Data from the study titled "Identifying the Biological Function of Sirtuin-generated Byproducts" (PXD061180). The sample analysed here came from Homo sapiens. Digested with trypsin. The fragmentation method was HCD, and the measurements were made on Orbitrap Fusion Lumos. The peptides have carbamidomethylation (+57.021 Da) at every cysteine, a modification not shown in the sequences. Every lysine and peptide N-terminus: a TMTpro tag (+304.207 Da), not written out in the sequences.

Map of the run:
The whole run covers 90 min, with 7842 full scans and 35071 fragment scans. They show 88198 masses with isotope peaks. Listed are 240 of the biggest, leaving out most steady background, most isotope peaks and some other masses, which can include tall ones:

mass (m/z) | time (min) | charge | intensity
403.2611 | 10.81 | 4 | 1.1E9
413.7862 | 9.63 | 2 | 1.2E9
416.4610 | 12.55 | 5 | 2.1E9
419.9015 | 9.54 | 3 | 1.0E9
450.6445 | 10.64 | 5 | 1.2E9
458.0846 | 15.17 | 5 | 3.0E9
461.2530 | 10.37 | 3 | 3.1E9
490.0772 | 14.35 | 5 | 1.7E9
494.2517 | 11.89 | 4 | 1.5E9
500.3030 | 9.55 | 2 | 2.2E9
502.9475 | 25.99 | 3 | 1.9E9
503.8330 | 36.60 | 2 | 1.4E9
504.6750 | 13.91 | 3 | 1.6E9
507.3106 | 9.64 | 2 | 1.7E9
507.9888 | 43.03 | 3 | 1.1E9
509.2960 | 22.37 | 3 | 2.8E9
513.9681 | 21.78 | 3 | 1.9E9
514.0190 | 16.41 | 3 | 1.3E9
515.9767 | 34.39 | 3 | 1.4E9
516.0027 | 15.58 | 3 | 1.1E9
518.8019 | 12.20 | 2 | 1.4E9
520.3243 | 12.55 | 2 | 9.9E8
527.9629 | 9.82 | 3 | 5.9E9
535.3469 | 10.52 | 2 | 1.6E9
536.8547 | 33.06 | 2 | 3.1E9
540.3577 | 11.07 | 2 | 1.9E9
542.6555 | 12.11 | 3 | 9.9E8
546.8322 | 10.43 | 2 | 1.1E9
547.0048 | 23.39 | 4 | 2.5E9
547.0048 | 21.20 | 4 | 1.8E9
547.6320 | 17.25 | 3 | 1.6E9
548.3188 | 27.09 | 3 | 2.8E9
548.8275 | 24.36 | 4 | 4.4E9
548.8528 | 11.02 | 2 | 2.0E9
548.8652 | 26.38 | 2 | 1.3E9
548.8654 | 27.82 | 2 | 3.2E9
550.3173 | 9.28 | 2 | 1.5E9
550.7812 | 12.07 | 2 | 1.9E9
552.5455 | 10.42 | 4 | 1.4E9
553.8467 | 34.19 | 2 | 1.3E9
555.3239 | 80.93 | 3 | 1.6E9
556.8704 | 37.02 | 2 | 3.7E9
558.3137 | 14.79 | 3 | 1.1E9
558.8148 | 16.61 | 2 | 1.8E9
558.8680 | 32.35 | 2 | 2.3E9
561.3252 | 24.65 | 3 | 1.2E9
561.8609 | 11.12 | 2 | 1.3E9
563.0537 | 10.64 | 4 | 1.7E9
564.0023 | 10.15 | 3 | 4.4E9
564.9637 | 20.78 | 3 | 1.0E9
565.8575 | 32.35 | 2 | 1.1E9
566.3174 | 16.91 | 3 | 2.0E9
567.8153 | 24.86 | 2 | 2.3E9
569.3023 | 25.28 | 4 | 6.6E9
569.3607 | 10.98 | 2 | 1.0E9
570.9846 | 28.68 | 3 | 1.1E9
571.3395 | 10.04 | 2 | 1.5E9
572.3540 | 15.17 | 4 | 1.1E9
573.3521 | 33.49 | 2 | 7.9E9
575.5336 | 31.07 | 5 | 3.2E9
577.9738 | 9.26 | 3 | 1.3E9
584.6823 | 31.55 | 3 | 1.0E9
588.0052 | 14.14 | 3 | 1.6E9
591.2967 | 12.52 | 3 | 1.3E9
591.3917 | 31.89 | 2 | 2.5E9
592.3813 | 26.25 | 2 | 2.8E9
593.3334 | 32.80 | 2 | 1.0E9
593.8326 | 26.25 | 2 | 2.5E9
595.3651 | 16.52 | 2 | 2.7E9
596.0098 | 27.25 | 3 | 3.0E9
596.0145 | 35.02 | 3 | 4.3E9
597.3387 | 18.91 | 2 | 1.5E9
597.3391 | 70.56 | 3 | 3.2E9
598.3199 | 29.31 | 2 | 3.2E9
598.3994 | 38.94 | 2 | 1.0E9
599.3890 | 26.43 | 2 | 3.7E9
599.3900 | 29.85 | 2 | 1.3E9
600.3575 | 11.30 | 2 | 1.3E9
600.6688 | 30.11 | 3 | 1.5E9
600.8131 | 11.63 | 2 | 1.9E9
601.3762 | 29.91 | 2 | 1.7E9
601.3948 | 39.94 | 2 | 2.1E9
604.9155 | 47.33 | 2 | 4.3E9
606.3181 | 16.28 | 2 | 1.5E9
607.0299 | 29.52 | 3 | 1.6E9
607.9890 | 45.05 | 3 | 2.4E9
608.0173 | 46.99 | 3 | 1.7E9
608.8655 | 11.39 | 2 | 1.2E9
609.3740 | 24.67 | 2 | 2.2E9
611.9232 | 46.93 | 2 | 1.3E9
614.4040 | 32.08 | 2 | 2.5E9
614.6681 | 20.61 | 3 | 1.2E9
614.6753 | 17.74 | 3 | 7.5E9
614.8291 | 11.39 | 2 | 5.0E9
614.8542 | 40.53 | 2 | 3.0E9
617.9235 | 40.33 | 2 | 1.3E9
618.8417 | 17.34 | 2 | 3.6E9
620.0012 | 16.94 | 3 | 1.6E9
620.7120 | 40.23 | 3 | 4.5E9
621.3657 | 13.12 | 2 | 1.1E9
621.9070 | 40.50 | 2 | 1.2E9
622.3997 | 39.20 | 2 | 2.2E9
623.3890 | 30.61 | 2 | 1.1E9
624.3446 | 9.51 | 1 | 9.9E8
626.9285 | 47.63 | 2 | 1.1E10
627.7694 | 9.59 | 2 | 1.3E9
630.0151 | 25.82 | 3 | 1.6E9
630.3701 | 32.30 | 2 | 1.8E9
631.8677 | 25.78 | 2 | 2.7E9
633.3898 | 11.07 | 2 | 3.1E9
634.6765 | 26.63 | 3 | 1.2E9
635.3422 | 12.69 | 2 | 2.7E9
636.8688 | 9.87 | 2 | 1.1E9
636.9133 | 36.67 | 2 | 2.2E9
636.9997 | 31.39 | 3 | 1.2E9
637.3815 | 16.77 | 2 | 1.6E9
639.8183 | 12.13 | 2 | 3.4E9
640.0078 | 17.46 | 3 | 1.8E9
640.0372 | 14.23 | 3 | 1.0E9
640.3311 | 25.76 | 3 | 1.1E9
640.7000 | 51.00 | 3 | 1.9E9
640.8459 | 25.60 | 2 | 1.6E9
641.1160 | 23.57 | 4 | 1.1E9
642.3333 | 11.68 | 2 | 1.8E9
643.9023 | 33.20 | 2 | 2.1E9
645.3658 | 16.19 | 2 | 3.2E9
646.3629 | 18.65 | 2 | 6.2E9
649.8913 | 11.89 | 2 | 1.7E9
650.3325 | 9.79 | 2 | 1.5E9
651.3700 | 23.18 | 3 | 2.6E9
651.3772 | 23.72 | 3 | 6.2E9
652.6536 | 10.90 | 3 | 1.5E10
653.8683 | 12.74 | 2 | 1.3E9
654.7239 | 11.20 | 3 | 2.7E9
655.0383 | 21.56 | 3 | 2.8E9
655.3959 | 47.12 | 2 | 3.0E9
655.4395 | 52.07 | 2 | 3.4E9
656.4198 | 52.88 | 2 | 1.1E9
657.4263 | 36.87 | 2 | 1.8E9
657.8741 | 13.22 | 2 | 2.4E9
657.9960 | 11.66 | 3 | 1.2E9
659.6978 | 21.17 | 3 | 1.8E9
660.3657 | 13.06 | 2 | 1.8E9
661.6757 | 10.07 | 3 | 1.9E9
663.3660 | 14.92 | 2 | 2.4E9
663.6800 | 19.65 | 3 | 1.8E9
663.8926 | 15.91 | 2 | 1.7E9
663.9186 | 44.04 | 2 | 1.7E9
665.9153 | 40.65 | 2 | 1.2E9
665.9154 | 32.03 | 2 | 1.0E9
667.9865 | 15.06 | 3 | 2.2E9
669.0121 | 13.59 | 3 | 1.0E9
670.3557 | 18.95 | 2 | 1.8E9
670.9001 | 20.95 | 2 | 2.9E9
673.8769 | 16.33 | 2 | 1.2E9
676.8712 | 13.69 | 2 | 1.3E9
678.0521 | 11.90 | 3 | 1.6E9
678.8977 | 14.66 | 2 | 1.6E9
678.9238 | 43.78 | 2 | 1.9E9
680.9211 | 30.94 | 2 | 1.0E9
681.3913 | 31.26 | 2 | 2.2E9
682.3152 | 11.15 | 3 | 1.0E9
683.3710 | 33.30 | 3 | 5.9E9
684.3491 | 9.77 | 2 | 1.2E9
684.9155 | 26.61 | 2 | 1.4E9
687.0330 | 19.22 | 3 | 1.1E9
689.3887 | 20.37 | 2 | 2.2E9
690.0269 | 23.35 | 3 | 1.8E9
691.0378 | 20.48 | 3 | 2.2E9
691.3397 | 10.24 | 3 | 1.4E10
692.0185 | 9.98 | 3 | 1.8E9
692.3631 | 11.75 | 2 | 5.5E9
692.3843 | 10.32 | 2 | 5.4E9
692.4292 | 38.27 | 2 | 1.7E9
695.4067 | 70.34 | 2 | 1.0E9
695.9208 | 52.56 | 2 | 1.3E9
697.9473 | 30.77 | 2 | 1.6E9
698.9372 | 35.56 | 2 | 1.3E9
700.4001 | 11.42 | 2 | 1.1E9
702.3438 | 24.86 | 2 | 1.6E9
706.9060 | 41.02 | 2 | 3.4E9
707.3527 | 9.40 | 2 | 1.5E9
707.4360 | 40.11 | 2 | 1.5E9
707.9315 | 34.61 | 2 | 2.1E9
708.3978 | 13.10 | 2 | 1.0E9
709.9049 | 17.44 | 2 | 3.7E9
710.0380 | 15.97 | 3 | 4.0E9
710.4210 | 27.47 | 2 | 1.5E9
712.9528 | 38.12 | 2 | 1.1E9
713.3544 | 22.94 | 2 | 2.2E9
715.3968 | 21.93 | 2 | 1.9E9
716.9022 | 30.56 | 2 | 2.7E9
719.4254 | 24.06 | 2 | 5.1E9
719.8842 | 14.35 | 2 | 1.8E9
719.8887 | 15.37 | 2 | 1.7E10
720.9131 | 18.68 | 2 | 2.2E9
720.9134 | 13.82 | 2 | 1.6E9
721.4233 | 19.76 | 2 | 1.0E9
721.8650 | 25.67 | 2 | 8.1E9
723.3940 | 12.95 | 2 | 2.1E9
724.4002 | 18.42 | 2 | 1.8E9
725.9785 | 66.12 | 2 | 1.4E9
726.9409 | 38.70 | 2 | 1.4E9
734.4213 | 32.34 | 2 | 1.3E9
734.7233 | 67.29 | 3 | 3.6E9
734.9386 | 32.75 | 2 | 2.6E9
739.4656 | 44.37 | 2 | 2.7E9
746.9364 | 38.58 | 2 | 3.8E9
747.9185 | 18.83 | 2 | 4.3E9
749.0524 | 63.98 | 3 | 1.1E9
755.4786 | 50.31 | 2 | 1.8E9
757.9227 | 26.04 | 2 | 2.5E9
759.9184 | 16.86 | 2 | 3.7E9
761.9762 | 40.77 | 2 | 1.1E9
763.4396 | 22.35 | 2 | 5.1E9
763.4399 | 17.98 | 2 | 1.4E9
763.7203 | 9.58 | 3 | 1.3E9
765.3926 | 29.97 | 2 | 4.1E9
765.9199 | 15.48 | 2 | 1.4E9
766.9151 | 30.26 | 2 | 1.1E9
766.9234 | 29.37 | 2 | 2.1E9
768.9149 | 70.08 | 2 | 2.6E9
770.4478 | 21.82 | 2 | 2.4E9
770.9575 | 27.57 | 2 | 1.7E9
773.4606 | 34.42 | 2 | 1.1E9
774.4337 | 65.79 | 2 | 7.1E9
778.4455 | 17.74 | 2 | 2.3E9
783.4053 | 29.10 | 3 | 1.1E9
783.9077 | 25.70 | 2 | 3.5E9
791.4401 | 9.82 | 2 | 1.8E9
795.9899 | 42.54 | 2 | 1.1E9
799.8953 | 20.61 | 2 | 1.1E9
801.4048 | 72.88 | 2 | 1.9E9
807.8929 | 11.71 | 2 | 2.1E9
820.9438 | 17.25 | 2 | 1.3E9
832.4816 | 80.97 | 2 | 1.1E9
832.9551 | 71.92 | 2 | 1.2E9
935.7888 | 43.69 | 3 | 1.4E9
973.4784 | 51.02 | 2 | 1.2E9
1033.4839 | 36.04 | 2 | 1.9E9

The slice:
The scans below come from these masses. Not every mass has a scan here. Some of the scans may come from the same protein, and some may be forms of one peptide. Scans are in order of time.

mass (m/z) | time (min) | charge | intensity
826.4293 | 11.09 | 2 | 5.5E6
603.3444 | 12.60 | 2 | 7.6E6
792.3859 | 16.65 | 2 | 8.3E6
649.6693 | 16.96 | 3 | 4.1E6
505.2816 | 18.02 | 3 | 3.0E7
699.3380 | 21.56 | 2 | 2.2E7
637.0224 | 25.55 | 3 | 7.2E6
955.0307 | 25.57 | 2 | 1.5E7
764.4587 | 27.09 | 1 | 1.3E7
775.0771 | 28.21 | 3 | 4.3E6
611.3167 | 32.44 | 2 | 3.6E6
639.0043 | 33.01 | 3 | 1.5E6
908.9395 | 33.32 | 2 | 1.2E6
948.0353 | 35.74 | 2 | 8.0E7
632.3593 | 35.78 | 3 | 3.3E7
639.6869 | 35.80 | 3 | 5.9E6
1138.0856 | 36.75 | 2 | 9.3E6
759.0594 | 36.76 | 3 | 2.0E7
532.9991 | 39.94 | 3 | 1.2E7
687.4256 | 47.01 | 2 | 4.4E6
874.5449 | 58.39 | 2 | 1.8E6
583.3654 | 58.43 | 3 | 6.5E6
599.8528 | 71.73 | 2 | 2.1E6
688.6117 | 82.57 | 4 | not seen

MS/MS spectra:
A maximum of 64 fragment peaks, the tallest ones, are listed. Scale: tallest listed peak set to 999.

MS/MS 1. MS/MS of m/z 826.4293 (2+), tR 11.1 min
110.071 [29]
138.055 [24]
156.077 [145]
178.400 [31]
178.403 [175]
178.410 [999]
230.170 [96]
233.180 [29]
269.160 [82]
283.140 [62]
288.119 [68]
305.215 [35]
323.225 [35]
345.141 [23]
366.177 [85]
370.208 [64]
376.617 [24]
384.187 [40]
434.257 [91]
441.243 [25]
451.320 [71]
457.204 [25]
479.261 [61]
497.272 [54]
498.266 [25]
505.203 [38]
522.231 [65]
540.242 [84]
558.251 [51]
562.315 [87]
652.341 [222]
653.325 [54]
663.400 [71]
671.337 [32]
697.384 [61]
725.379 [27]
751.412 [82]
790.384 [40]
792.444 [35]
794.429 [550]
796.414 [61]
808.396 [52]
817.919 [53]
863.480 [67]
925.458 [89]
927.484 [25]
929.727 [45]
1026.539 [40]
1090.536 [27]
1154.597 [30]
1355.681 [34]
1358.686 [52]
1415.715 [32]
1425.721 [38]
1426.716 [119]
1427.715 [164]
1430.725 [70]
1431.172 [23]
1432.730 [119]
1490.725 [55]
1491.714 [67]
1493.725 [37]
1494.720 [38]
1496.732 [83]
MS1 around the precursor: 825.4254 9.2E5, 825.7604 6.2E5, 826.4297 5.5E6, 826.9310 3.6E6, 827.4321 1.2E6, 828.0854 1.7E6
Candidates:
* EQYAEM(ox)EK: 90%
Peak annotations:
y1+	451.320
y5+	927.484
y6+	1090.536
b1+	434.257
b2+	562.315
b3+	725.379
b4+	796.414
b5+	925.458
y3-CH4SO+	663.400
y4-CH4SO+	792.444
y5-CH4SO+	863.480
y6-CH4SO+	1026.539
y7-CH4SO+	1154.597
a3+	697.384
parent-CH4SO++	794.429
parent-NH3++	817.919
whole tag	305.215

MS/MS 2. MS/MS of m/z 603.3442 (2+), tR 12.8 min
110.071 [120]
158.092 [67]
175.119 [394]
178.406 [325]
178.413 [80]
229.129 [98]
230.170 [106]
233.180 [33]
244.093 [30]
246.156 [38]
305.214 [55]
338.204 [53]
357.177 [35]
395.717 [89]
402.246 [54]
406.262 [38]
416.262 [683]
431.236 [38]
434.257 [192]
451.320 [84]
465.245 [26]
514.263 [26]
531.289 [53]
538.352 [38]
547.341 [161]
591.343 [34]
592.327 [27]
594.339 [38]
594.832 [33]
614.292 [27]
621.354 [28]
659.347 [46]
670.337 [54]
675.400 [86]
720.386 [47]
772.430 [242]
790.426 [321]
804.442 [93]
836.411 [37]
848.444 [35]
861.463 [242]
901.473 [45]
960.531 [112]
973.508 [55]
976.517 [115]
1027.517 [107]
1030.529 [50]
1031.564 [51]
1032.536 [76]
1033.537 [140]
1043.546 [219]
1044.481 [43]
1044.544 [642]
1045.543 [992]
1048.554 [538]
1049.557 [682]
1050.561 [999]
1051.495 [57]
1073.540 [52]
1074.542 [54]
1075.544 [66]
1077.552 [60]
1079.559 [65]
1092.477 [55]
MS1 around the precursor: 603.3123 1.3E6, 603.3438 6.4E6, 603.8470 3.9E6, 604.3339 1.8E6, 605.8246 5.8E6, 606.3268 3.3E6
Candidates:
* EIQDAVAR: 99%
Peak annotations:
y1+	175.119
y2+	246.156
y4+	416.262
y5+	531.289
y6+	659.347
y7+	772.430
b1+	434.257
b2+	547.341
b3+	675.400
b4+	790.426
b5+	861.463
b6+	960.531
b7+	1031.564
y1-NH3+	158.092
y2-NH3+	229.129
y5-NH3+	514.263
a1+	406.262
parent-H2O++	594.339
parent-NH3++	594.832
int(IQD)	357.177
whole tag	305.214

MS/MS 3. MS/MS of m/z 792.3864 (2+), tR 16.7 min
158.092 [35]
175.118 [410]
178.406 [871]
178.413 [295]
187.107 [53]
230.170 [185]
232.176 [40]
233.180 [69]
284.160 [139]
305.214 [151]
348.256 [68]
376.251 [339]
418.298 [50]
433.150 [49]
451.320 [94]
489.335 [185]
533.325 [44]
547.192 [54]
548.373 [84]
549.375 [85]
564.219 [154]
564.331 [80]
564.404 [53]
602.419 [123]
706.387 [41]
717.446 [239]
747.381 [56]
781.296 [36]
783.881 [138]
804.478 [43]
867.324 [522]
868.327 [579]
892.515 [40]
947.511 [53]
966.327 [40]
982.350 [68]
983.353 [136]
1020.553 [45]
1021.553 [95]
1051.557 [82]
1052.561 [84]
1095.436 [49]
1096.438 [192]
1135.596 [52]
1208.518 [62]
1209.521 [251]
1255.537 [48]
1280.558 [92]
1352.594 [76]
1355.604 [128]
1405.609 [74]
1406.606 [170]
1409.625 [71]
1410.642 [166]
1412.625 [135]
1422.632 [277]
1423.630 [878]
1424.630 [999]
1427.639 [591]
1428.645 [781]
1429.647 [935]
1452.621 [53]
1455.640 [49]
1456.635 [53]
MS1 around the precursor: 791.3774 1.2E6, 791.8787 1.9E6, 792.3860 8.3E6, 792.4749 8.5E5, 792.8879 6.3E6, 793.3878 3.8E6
Candidates:
* ALLDSSENCDR: 99%
Peak annotations:
y1+	175.118
y4+	564.219
y7+	867.324
y8+	982.350
y9+	1095.436
y10+	1208.518
b1+	376.251
b2+	489.335
b3+	602.419
b4+	717.446
b5+	804.478
b7+	1020.553
y1-NH3+	158.092
y3-NH3+	433.150
y4-NH3+	547.192
a1+	348.256
whole tag	305.214
y7+ isotope	868.327

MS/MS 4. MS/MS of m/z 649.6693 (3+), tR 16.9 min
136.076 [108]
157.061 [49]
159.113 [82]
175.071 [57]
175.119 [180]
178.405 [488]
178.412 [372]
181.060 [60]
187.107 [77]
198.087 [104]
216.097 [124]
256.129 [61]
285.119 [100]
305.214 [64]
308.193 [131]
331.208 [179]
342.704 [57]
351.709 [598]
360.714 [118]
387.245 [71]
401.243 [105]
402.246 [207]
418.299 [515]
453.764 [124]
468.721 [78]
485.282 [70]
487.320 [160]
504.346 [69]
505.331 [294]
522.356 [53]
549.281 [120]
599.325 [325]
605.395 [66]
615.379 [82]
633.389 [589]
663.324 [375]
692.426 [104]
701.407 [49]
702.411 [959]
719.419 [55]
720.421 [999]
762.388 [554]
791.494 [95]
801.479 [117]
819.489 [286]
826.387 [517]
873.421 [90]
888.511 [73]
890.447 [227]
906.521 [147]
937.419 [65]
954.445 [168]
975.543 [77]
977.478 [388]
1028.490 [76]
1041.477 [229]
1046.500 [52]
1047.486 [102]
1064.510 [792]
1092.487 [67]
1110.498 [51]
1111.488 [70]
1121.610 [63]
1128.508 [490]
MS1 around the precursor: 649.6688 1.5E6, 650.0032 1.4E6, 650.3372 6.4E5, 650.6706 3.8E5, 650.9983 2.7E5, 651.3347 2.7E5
Candidates:
* LSQSVSSQYNM(ox)AGVR: 99%
Peak annotations:
y1+	175.119
y3+	331.208
y4+	402.246
y5+	549.281
y6+	663.324
y7+	826.387
y8+	954.445
y9+	1041.477
y10+	1128.508
b1+	418.299
b2+	505.331
b3+	633.389
b4+	720.421
b5+	819.489
b6+	906.521
b8+	1121.610
y5-CH4SO+	485.282
y6-CH4SO+	599.325
y7-CH4SO+	762.388
y8-CH4SO+	890.447
y8-NH3+	937.419
y9-CH4SO+	977.478
y10-CH4SO+	1064.510
y10-H2O+	1110.498
y10-NH3+	1111.488
b2-H2O+	487.320
b3-H2O+	615.379
b4-H2O+	702.411
b5-H2O+	801.479
b6-H2O+	888.511
b7-H2O+	975.543
a3+	605.395
a4+	692.426
a5+	791.494
int(SS-H2O)	157.061
int(SV-CO)	159.113
int(SS)	175.071
int(SV)	187.107
int(SQ-H2O)	198.087
int(SQ)	216.097
Y immonium	136.076
whole tag	305.214

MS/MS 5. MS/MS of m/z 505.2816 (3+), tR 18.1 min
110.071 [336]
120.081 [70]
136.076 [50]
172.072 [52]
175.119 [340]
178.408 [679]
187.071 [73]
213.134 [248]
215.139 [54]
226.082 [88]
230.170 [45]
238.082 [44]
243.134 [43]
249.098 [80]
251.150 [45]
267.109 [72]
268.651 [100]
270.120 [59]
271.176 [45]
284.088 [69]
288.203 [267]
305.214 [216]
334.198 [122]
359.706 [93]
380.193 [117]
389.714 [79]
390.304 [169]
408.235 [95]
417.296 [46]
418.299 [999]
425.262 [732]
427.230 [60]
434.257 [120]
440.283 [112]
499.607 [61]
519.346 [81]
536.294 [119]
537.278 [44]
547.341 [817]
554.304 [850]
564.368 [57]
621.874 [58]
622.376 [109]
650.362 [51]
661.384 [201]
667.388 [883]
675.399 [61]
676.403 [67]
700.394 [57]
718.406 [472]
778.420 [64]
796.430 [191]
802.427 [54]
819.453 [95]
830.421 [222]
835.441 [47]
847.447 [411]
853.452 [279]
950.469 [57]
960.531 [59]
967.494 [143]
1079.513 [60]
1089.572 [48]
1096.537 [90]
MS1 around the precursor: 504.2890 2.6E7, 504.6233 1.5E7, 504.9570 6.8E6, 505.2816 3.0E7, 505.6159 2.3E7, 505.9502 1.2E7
Candidates:
* LENGELEHIR: 99%
Peak annotations:
y1+	175.119
y2+	288.203
y3+	425.262
y3++	213.134
y4+	554.304
y5+	667.388
y5++	334.198
y6+	796.430
y7+	853.452
y7++	427.230
y8+	967.494
y9+	1096.537
b1+	418.299
b2+	547.341
b3+	661.384
b4+	718.406
b5+	847.447
b6+	960.531
b7+	1089.572
y2-NH3+	271.176
y3-NH3+	408.235
y4-H2O+	536.294
y4-NH3+	537.278
y4-H2O++	268.651
y5-NH3+	650.362
y6-H2O+	778.420
y6-H2O++	389.714
y7-H2O+	835.441
y8-NH3+	950.469
y9-NH3+	1079.513
b4-H2O+	700.394
b5-NH3+	830.421
a1+	390.304
a2+	519.346
a5+	819.453
parent-NH3+++	499.607
int(NG)	172.072
int(GE)	187.071
int(EL-CO)	215.139
int(EL)	243.134
int(EH-H2O)	249.098
int(HI)	251.150
int(EH)	267.109
int(LEH)	380.193
H immonium	110.071
whole tag	305.214

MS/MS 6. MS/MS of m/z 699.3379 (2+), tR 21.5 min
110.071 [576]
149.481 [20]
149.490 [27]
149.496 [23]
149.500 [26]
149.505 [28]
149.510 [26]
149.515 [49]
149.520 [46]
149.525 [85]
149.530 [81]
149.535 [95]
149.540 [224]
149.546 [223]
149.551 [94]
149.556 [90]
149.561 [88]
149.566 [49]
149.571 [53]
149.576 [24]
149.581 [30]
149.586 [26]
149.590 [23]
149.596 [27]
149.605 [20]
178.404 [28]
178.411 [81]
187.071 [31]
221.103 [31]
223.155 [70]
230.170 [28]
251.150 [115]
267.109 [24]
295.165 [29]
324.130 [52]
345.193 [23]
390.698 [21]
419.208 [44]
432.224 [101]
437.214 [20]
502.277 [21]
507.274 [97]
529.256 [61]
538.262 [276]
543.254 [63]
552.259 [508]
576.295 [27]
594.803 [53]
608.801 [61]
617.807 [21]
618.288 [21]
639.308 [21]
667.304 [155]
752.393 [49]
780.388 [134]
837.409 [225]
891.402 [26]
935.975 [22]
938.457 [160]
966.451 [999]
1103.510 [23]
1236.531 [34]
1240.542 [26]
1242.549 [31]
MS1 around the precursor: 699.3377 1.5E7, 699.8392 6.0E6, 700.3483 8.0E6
Candidates:
* SDCLGEHLY: 99%
Peak annotations:
y2+	295.165
y3+	432.224
y5+	618.288
y7+	891.402
b2+	507.274
b3+	667.304
b4+	780.388
b5+	837.409
b6+	966.451
b7+	1103.510
b7++	552.259
b8++	608.801
y4-H2O+	543.254
a3+	639.308
a4+	752.393
a6+	938.457
int(GE)	187.071
int(HL-CO)	223.155
int(HL)	251.150
int(EH)	267.109
int(GEH)	324.130
int(LGEH)	437.214
H immonium	110.071

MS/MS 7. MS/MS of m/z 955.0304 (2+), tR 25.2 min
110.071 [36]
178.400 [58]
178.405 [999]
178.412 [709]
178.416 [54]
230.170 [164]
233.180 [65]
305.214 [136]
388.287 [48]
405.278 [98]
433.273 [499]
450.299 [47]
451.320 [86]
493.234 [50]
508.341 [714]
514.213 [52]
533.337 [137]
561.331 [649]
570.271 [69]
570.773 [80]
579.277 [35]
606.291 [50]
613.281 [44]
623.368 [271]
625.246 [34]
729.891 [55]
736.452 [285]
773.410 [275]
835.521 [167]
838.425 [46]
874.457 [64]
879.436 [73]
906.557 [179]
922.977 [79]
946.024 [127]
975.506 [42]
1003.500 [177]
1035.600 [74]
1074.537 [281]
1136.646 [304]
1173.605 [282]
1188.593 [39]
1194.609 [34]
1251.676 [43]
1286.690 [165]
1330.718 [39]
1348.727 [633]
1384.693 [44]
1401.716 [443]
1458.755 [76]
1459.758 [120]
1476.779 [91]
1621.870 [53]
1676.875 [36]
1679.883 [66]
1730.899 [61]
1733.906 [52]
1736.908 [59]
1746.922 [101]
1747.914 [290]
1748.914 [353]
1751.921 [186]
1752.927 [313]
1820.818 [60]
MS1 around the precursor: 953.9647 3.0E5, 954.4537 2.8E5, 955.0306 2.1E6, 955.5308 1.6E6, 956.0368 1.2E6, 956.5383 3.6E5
Candidates:
* QQPDTEAVLN(deam)GK: 99%
Peak annotations:
y1+	451.320
y2+	508.341
y3+	623.368
y4+	736.452
y5+	835.521
y6+	906.557
y7+	1035.600
y8+	1136.646
y9+	1251.676
y10+	1348.727
y11+	1476.779
b1+	433.273
b2+	561.331
b4+	773.410
b5+	874.457
b6+	1003.500
b7+	1074.537
b8+	1173.605
b9+	1286.690
b10+	1401.716
y10-H2O+	1330.718
y11-NH3+	1459.758
y11-H2O++	729.891
b10-NH3+	1384.693
a1+	405.278
a2+	533.337
a6+	975.506
parent-H2O++	946.024
int(PDTEA)	514.213
int(PDTEAV)	613.281
whole tag	305.214

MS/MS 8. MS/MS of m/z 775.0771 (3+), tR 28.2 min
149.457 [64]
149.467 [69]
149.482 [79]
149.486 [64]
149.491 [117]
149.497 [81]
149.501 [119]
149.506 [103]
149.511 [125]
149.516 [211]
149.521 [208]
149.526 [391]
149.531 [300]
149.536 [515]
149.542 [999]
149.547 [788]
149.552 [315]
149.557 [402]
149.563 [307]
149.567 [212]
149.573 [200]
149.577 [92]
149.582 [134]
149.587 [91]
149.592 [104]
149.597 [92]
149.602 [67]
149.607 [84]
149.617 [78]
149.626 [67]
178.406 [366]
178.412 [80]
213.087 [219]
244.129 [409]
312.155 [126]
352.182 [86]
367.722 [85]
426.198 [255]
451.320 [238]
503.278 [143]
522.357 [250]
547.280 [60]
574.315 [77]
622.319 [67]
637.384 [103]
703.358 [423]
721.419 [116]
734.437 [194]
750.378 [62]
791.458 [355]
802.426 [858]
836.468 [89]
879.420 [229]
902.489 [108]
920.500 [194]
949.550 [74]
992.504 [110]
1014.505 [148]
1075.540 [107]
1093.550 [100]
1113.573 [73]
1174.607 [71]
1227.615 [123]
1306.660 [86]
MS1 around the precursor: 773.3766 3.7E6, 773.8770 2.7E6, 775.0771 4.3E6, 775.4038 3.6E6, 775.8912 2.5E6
Candidates: not identified

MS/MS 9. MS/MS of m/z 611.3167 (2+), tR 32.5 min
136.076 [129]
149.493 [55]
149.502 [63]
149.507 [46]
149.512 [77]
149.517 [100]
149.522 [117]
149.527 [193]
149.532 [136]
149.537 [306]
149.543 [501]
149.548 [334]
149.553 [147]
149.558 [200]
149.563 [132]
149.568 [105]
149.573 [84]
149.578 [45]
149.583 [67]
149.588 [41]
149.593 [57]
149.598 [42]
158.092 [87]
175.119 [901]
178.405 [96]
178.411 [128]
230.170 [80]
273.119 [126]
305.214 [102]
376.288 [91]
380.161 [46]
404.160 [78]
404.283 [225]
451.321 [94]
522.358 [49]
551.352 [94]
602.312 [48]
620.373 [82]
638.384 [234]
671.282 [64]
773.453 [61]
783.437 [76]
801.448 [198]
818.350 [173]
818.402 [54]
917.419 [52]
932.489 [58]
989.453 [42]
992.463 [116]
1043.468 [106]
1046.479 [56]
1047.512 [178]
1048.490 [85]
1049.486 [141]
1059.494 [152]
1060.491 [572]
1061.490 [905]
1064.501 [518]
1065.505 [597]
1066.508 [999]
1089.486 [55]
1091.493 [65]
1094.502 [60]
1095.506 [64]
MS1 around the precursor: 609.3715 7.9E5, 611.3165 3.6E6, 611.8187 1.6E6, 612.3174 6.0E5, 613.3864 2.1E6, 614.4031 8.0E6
Candidates:
* VFSYMDR: 99%
Peak annotations:
y1+	175.119
y5+	671.282
y6+	818.350
b1+	404.283
b2+	551.352
b3+	638.384
b4+	801.448
b5+	932.489
b6+	1047.512
y1-NH3+	158.092
y2-NH3+	273.119
y3-NH3+	404.160
b3-H2O+	620.373
b4-H2O+	783.437
a1+	376.288
a4+	773.453
parent-H2O++	602.312
Y immonium	136.076
whole tag	305.214

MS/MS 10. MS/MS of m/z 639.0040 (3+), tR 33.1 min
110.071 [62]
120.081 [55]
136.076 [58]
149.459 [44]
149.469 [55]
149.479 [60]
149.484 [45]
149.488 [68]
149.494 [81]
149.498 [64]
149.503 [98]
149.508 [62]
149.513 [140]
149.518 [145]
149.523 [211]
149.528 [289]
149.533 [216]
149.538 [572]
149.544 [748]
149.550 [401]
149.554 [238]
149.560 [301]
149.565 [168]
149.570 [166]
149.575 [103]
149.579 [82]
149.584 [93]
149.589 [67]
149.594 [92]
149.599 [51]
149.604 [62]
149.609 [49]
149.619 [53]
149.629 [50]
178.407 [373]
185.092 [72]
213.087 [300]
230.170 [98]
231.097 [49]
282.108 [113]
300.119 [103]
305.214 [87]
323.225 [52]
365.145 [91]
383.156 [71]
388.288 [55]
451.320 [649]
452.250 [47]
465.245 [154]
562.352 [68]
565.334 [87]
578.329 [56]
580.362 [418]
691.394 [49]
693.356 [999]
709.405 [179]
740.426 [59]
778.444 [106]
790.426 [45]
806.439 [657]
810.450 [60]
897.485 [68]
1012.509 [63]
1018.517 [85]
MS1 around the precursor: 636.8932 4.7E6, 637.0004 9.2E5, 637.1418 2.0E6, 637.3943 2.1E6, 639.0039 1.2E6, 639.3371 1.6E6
Candidates:
* CLDLPDSTEEK: 99%
Peak annotations:
y1+	451.320
y2+	580.362
y3+	709.405
y4+	810.450
y5+	897.485
y6+	1012.509
b1+	465.245
b2+	578.329
b3+	693.356
b4+	806.439
b6+	1018.517
y2-H2O+	562.352
y3-H2O+	691.394
a4+	778.444
int(PDS-H2O)	282.108
int(PDS)	300.119
whole tag	305.214

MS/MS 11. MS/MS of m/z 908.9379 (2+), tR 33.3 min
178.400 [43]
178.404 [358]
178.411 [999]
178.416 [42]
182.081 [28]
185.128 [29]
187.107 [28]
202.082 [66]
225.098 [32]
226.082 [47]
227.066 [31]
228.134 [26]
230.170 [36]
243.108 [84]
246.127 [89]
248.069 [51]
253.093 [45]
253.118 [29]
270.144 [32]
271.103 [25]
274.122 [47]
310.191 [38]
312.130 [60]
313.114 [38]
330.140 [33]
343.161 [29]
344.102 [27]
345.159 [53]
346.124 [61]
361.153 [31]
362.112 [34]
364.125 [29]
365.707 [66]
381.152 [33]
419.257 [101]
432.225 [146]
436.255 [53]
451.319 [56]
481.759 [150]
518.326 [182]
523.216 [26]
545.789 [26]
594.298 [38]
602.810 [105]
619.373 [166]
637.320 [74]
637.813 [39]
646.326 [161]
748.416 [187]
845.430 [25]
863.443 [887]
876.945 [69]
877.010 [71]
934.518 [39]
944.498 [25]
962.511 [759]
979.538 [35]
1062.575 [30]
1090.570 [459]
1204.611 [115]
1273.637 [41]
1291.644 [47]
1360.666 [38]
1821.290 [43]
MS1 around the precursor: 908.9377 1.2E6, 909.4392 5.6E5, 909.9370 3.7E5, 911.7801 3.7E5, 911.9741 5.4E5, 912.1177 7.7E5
Candidates:
* NVTEDVQNSCLAY: 99%
Peak annotations:
y1+	182.081
y2+	253.118
b1+	419.257
b2+	518.326
b3+	619.373
b4+	748.416
b5+	863.443
b6+	962.511
b7+	1090.570
b8+	1204.611
b9+	1291.644
b5-H2O+	845.430
b6-H2O+	944.498
b9-H2O+	1273.637
a6+	934.518
a7+	1062.575
int(LA)	185.128
int(NS)	202.082
int(VQ)	228.134
int(QN)	243.108
int(CL-CO)	246.127
int(SC)	248.069
int(CL)	274.122
int(QNS-H2O)	312.130
int(QNS)	330.140
int(DVQ)	343.161
int(NSC-H2O)	344.102
int(CLA)	345.159
int(TED)	346.124
int(SCL)	361.153
int(NSC)	362.112

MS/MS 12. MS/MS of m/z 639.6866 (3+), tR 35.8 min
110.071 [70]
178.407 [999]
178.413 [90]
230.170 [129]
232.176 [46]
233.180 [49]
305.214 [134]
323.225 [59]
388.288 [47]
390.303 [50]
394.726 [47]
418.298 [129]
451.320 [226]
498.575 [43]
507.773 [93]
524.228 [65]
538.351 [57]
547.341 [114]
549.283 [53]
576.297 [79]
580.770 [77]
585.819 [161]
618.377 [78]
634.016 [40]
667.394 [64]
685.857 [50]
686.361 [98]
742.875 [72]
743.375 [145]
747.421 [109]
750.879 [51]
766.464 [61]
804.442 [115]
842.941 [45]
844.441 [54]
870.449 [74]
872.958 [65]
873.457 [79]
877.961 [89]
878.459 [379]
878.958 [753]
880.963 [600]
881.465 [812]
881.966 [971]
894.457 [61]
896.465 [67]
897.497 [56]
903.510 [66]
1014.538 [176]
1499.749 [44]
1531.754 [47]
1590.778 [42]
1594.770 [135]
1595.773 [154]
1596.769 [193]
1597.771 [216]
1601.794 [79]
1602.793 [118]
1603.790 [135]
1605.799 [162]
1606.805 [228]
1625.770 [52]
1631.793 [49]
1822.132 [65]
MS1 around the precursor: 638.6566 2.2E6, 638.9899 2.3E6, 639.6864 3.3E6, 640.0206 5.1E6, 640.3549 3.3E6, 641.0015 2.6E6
Candidates:
* LEAEGVPEVSEK, carrying a sodium ion in place of a proton (+21.982 Da) at an undetermined site: 90%
Peak annotations:
y1+	451.320
y3+	667.394
y4+	766.464
y6+	1014.538
y6++	507.773
y8++	585.819
y10++	685.857
y11+	1499.749
b1+	418.298
b2+	547.341
b3+	618.377
b4+	747.421
b5+	804.442
b6+	903.510
a1+	390.303
parent-NH3+++	634.016
whole tag	305.214

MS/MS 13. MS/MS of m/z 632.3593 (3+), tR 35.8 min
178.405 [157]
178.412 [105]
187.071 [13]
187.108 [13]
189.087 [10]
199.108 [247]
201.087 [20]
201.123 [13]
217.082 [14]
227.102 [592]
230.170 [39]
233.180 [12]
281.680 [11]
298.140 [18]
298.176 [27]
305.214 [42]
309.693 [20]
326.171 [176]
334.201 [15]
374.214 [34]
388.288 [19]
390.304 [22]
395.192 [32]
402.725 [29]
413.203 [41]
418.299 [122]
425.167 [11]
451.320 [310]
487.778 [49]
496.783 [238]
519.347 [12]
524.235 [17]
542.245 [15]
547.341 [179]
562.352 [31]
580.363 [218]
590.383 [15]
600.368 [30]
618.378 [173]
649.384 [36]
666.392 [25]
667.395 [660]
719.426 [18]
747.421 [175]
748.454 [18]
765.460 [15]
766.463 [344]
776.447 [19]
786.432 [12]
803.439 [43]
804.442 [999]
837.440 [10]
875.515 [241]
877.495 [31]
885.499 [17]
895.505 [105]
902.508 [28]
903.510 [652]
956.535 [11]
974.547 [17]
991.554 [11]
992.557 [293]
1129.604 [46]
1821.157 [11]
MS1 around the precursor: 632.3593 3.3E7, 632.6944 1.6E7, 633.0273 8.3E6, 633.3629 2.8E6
Against scan 12, the neutral mass is about 21.98 Da lighter. Shared peaks include scan 12's b2+, b3+, b4+, b5+, b6+, y1+, y3+ and y4+. Moved by the same mass, divided by the ion's charge: that scan's y6+ to 992.557, y6++ to 496.783.
Candidates:
* LEAEGVPEVSEK: 99%
Peak annotations:
y1+	451.320
y2+	580.363
y3+	667.395
y3++	334.201
y4+	766.463
y5+	895.505
y6+	992.557
y6++	496.783
b1+	418.299
b2+	547.341
b3+	618.378
b4+	747.421
b5+	804.442
b6+	903.510
b8+	1129.604
y2-H2O+	562.352
y2-H2O++	281.680
y3-H2O+	649.384
y4-H2O+	748.454
y5-H2O+	877.495
y6-H2O+	974.547
y6-H2O++	487.778
b3-H2O+	600.368
b5-H2O+	786.432
b6-H2O+	885.499
a1+	390.304
a2+	519.347
a3+	590.383
a4+	719.426
a5+	776.447
a6+	875.515
int(EG)	187.071
int(VS)	187.108
int(SE-CO)	189.087
int(PE-CO)	199.108
int(EA)	201.087
int(SE)	217.082
int(PE)	227.102
int(VPE)	326.171
int(PEVS)	413.203
int(PEVSE)	542.245
whole tag	305.214

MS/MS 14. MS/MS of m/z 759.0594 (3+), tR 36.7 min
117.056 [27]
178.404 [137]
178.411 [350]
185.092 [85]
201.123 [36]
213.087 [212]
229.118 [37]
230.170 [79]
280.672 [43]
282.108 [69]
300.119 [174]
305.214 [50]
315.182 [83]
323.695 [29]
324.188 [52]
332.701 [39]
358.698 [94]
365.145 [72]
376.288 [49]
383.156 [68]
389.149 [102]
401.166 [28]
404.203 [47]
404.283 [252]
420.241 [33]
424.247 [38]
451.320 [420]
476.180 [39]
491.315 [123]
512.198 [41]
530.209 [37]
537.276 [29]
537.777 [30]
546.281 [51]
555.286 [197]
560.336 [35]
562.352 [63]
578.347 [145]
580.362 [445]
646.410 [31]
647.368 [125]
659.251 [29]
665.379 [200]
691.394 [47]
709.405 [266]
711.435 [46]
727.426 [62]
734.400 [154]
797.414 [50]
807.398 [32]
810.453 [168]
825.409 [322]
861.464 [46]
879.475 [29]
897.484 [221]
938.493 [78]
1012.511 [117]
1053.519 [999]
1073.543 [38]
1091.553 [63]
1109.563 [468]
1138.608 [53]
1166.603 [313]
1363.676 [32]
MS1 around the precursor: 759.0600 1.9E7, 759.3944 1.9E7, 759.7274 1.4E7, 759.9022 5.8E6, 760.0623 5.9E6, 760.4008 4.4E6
Against scan 10, this peptide measures about 360.17 Da heavier. Shared peaks include that scan's y1+, y2+, y3+, y4+, y5+ and y6+. Moved by the same mass: that scan's b1+ to 825.409 (b5+ here), b2+ to 938.493 (b6+ here), b3+ to 1053.519 (b7+ here), b4+ to 1166.603 (b8+ here).
Candidates:
* VSSSCLDLPDSTEEK: 99%
Peak annotations:
y1+	451.320
y2+	580.362
y3+	709.405
y4+	810.453
y5+	897.484
y6+	1012.511
y7+	1109.563
y7++	555.286
b1+	404.283
b2+	491.315
b3+	578.347
b4+	665.379
b5+	825.409
b6+	938.493
b7+	1053.519
b8+	1166.603
y2-H2O+	562.352
y3-H2O+	691.394
y5-H2O+	879.475
y7-H2O+	1091.553
y7-H2O++	546.281
b3-H2O+	560.336
b4-H2O+	647.368
b5-H2O+	807.398
a1+	376.288
a5+	797.414
a8+	1138.608
int(PD-CO)	185.092
int(LD-CO)	201.123
int(PD)	213.087
int(LD)	229.118
int(PDS-H2O)	282.108
int(PDS)	300.119
int(CLD)	389.149
int(PDST)	401.166
int(SCLD)	476.180
int(PDSTE)	530.209
int(PDSTEE)	659.251
whole tag	305.214

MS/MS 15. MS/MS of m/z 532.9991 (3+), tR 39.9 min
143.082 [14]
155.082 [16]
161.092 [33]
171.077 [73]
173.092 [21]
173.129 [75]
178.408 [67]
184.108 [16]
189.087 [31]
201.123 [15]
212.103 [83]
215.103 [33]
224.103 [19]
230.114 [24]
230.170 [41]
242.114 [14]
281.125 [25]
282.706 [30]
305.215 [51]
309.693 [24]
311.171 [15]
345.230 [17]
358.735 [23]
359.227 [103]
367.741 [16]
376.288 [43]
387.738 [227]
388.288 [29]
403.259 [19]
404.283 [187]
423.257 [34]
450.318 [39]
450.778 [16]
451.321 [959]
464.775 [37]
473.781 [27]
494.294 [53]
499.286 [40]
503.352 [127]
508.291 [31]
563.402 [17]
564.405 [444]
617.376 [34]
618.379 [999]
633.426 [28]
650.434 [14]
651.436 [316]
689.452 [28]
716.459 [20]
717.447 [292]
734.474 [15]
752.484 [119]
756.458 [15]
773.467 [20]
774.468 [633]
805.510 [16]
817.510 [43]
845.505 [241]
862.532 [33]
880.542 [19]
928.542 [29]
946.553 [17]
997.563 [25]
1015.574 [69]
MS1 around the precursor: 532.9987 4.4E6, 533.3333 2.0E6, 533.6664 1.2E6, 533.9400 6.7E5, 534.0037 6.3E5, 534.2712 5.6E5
Candidates:
* VVDVGATSLK: 99%
Peak annotations:
y1+	451.321
y2+	564.405
y2++	282.706
y3+	651.436
y4+	752.484
y6+	880.542
b1+	404.283
b2+	503.352
b3+	618.379
b4+	717.447
b5+	774.468
b6+	845.505
b7+	946.553
y3-H2O+	633.426
y4-H2O+	734.474
y4-H2O++	367.741
y5-H2O+	805.510
y5-H2O++	403.259
y6-H2O+	862.532
b5-H2O+	756.458
b7-H2O+	928.542
b8-H2O+	1015.574
a1+	376.288
a4+	689.452
a6+	817.510
int(AT-H2O)	155.082
int(TS-CO)	161.092
int(TS-H2O)	171.077
int(AT)	173.092
int(SL-CO)	173.129
int(TS)	189.087
int(SL)	201.123
int(GAT-H2O)	212.103
int(VD)	215.103
int(GAT)	230.114
whole tag	305.215

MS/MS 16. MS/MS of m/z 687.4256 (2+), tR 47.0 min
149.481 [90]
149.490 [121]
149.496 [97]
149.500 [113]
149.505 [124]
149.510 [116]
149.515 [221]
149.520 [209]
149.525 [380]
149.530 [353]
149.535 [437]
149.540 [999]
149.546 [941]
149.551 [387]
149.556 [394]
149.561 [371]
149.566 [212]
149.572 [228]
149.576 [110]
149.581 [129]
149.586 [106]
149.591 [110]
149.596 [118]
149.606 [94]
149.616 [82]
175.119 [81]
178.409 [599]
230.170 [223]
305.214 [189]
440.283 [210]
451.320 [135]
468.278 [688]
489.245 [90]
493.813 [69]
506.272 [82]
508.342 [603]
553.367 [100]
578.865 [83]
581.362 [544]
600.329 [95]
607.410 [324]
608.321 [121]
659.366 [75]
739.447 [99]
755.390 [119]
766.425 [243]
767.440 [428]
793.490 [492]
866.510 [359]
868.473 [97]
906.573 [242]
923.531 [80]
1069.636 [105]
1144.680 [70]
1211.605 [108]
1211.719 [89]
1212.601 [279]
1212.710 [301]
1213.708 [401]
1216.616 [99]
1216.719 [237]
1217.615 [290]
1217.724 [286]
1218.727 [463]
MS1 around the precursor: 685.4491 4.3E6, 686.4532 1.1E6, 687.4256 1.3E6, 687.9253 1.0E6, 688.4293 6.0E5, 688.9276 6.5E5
Candidates: unassigned

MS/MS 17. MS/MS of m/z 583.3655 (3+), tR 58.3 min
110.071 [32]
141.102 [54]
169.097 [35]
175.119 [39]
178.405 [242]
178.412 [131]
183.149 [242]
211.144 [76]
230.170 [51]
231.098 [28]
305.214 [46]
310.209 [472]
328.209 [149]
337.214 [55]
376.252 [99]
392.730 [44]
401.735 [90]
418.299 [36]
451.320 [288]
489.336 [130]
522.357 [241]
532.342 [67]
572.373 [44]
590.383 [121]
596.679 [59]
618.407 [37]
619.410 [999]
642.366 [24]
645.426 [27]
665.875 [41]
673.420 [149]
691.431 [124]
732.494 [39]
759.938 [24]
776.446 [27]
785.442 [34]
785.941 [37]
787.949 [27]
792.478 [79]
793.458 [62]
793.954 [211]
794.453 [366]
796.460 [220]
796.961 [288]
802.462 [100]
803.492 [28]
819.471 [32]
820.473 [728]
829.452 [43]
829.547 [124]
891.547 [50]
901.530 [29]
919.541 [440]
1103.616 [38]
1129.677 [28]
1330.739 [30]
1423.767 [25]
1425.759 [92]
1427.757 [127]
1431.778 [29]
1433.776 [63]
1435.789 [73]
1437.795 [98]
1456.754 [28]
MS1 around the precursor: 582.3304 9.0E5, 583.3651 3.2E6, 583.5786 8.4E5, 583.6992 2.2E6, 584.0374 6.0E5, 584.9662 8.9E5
Candidates:
* ALTTEVPIPAK: 99%
Peak annotations:
y1+	451.320
y2+	522.357
y3+	619.410
y3++	310.209
y4+	732.494
y5+	829.547
b1+	376.252
b2+	489.336
b3+	590.383
b4+	691.431
b5+	820.473
b6+	919.541
b8+	1129.677
b3-H2O+	572.373
b4-H2O+	673.420
b5-H2O+	802.462
b6-H2O+	901.530
a5+	792.478
a6+	891.547
int(PA-CO)	141.102
int(PA)	169.097
int(PI-CO)	183.149
int(PI)	211.144
int(TE)	231.098
whole tag	305.214

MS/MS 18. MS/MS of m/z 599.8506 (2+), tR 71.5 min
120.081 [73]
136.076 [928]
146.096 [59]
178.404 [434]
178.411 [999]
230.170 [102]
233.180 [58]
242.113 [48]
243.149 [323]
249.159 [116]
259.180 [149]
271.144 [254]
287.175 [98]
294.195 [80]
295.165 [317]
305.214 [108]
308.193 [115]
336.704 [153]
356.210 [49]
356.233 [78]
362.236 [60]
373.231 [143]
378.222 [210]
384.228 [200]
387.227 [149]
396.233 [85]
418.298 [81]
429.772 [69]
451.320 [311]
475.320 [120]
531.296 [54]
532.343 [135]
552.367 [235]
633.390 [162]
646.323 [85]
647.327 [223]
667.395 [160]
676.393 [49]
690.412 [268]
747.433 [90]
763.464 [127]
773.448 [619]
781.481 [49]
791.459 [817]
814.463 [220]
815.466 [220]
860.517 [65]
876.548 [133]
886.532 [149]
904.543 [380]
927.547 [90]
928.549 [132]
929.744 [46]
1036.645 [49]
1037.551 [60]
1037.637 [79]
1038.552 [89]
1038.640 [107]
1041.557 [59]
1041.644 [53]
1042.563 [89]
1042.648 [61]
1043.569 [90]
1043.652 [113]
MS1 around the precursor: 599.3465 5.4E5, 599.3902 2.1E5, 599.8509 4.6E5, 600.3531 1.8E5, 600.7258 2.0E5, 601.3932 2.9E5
Candidates:
* GLGTGTLYI: 90%
Peak annotations:
y2+	295.165
b1+	362.236
b2+	475.320
b3+	532.343
b4+	633.390
b5+	690.412
b6+	791.459
b7+	904.543
b6-H2O+	773.448
b7-H2O+	886.532
a6+	763.464
a7+	876.548
Y immonium	136.076
whole tag	305.214

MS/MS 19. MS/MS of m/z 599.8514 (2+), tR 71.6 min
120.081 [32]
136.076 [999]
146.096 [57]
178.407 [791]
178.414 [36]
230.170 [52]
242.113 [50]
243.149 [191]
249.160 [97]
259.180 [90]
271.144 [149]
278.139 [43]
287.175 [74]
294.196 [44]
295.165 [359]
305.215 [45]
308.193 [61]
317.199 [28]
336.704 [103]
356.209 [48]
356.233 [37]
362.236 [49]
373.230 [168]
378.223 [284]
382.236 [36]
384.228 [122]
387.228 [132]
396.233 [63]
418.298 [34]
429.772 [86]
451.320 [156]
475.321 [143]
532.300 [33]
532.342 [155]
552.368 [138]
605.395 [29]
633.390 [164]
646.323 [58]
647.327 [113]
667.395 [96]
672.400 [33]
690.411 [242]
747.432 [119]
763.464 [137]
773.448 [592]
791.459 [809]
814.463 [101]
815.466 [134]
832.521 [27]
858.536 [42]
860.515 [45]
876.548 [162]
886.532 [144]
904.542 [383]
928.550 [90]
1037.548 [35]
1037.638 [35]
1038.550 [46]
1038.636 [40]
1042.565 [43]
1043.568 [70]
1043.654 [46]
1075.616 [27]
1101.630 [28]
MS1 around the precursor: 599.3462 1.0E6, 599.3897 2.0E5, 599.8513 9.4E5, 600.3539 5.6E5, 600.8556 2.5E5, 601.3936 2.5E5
The same precursor as scan 18 and at about the same time. Recurring here: scan 18's b1+, b2+, b3+, b4+, b5+, b6+, b7+ and y2+.
Candidates:
* GLGTGTLYI: 99%
Peak annotations:
y2+	295.165
b1+	362.236
b2+	475.321
b3+	532.342
b4+	633.390
b5+	690.411
b6+	791.459
b7+	904.542
b5-H2O+	672.400
b6-H2O+	773.448
b7-H2O+	886.532
a4+	605.395
a6+	763.464
a7+	876.548
Y immonium	136.076
whole tag	305.215

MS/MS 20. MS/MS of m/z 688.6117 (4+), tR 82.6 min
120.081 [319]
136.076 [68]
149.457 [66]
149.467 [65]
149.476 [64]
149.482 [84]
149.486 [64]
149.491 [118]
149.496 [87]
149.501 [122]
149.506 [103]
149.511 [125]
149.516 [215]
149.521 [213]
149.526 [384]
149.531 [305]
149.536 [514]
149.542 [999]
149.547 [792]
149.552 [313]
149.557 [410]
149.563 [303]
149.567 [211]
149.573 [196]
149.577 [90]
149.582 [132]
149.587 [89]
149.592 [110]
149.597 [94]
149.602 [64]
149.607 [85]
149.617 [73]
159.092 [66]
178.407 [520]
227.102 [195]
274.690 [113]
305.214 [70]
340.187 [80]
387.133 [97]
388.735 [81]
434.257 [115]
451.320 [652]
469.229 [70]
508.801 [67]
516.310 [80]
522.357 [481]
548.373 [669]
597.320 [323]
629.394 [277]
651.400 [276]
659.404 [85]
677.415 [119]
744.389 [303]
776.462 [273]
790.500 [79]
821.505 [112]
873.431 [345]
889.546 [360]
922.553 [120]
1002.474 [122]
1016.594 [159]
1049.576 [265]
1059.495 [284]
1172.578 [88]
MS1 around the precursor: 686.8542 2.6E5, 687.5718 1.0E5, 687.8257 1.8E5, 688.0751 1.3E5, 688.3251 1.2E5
Candidates:
* EYFEEGLDDQSIVTGLEAK: 99%
Peak annotations:
y1+	451.320
y2+	522.357
y3+	651.400
y5+	821.505
y6+	922.553
b1+	434.257
b2+	597.320
b3+	744.389
b4+	873.431
b5+	1002.474
b6+	1059.495
b7+	1172.578
F immonium	120.081
Y immonium	136.076
whole tag	305.214

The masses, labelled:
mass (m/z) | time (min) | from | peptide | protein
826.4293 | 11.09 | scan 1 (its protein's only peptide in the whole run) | EQYAEM(ox)EK | BLOC1S5 (rests on one peptide)
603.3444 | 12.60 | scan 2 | EIQDAVAR | TAP2
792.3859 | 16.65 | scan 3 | ALLDSSENCDR | RPRD2
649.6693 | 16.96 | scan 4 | LSQSVSSQYNM(ox)AGVR | CLNS1A
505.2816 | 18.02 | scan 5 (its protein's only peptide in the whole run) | LENGELEHIR | PAFAH1B3 (rests on one peptide)
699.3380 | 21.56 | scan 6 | SDCLGEHLY | CLNS1A
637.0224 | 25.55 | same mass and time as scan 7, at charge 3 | QQPDTEAVLN(deam)GK | CLNS1A
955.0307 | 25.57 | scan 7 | QQPDTEAVLN(deam)GK | CLNS1A
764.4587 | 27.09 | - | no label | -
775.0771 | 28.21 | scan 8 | no label | -
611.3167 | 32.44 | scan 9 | VFSYMDR | TAP2
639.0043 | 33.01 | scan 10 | CLDLPDSTEEK | RPRD2
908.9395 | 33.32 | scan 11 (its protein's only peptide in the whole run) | NVTEDVQNSCLAY | E2F4 (rests on one peptide)
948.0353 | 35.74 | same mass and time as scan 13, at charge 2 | LEAEGVPEVSEK | GLRX3
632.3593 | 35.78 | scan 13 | LEAEGVPEVSEK | GLRX3
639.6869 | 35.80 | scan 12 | LEAEGVPEVSEK with a sodium ion in place of a proton (+21.982 Da) (unlocalised) | GLRX3
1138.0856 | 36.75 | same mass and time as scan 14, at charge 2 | VSSSCLDLPDSTEEK | RPRD2
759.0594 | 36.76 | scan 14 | VSSSCLDLPDSTEEK | RPRD2
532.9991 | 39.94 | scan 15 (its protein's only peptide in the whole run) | VVDVGATSLK | RAB17 (rests on one peptide)
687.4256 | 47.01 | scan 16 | no label | -
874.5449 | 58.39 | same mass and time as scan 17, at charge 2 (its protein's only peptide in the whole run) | ALTTEVPIPAK | HCFC1 (rests on one peptide)
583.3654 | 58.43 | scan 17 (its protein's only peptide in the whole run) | ALTTEVPIPAK | HCFC1 (rests on one peptide)
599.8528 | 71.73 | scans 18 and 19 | GLGTGTLYI | CLNS1A
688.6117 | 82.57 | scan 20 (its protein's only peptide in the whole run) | EYFEEGLDDQSIVTGLEAK | TEX2 (rests on one peptide)

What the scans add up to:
- Scans 2 and 9: 2 peptides of Antigen peptide transporter 2 (TAP2, Q03519). These scans cover residues 320-327 and 443-449 of its 686 residues.
- Scans 3, 10 and 14: 3 peptides of Regulation of nuclear pre-mRNA domain-containing protein 2 (RPRD2, Q5VT52). These scans cover residues 895-905 and 1067-1081 of its 1461 residues.
- Scans 4, 6, 7, 18 and 19: 4 peptides of Methylosome subunit pICln (CLNS1A, P54105). These scans cover residues 19-39, 71-79 and 192-206 of its 237 residues.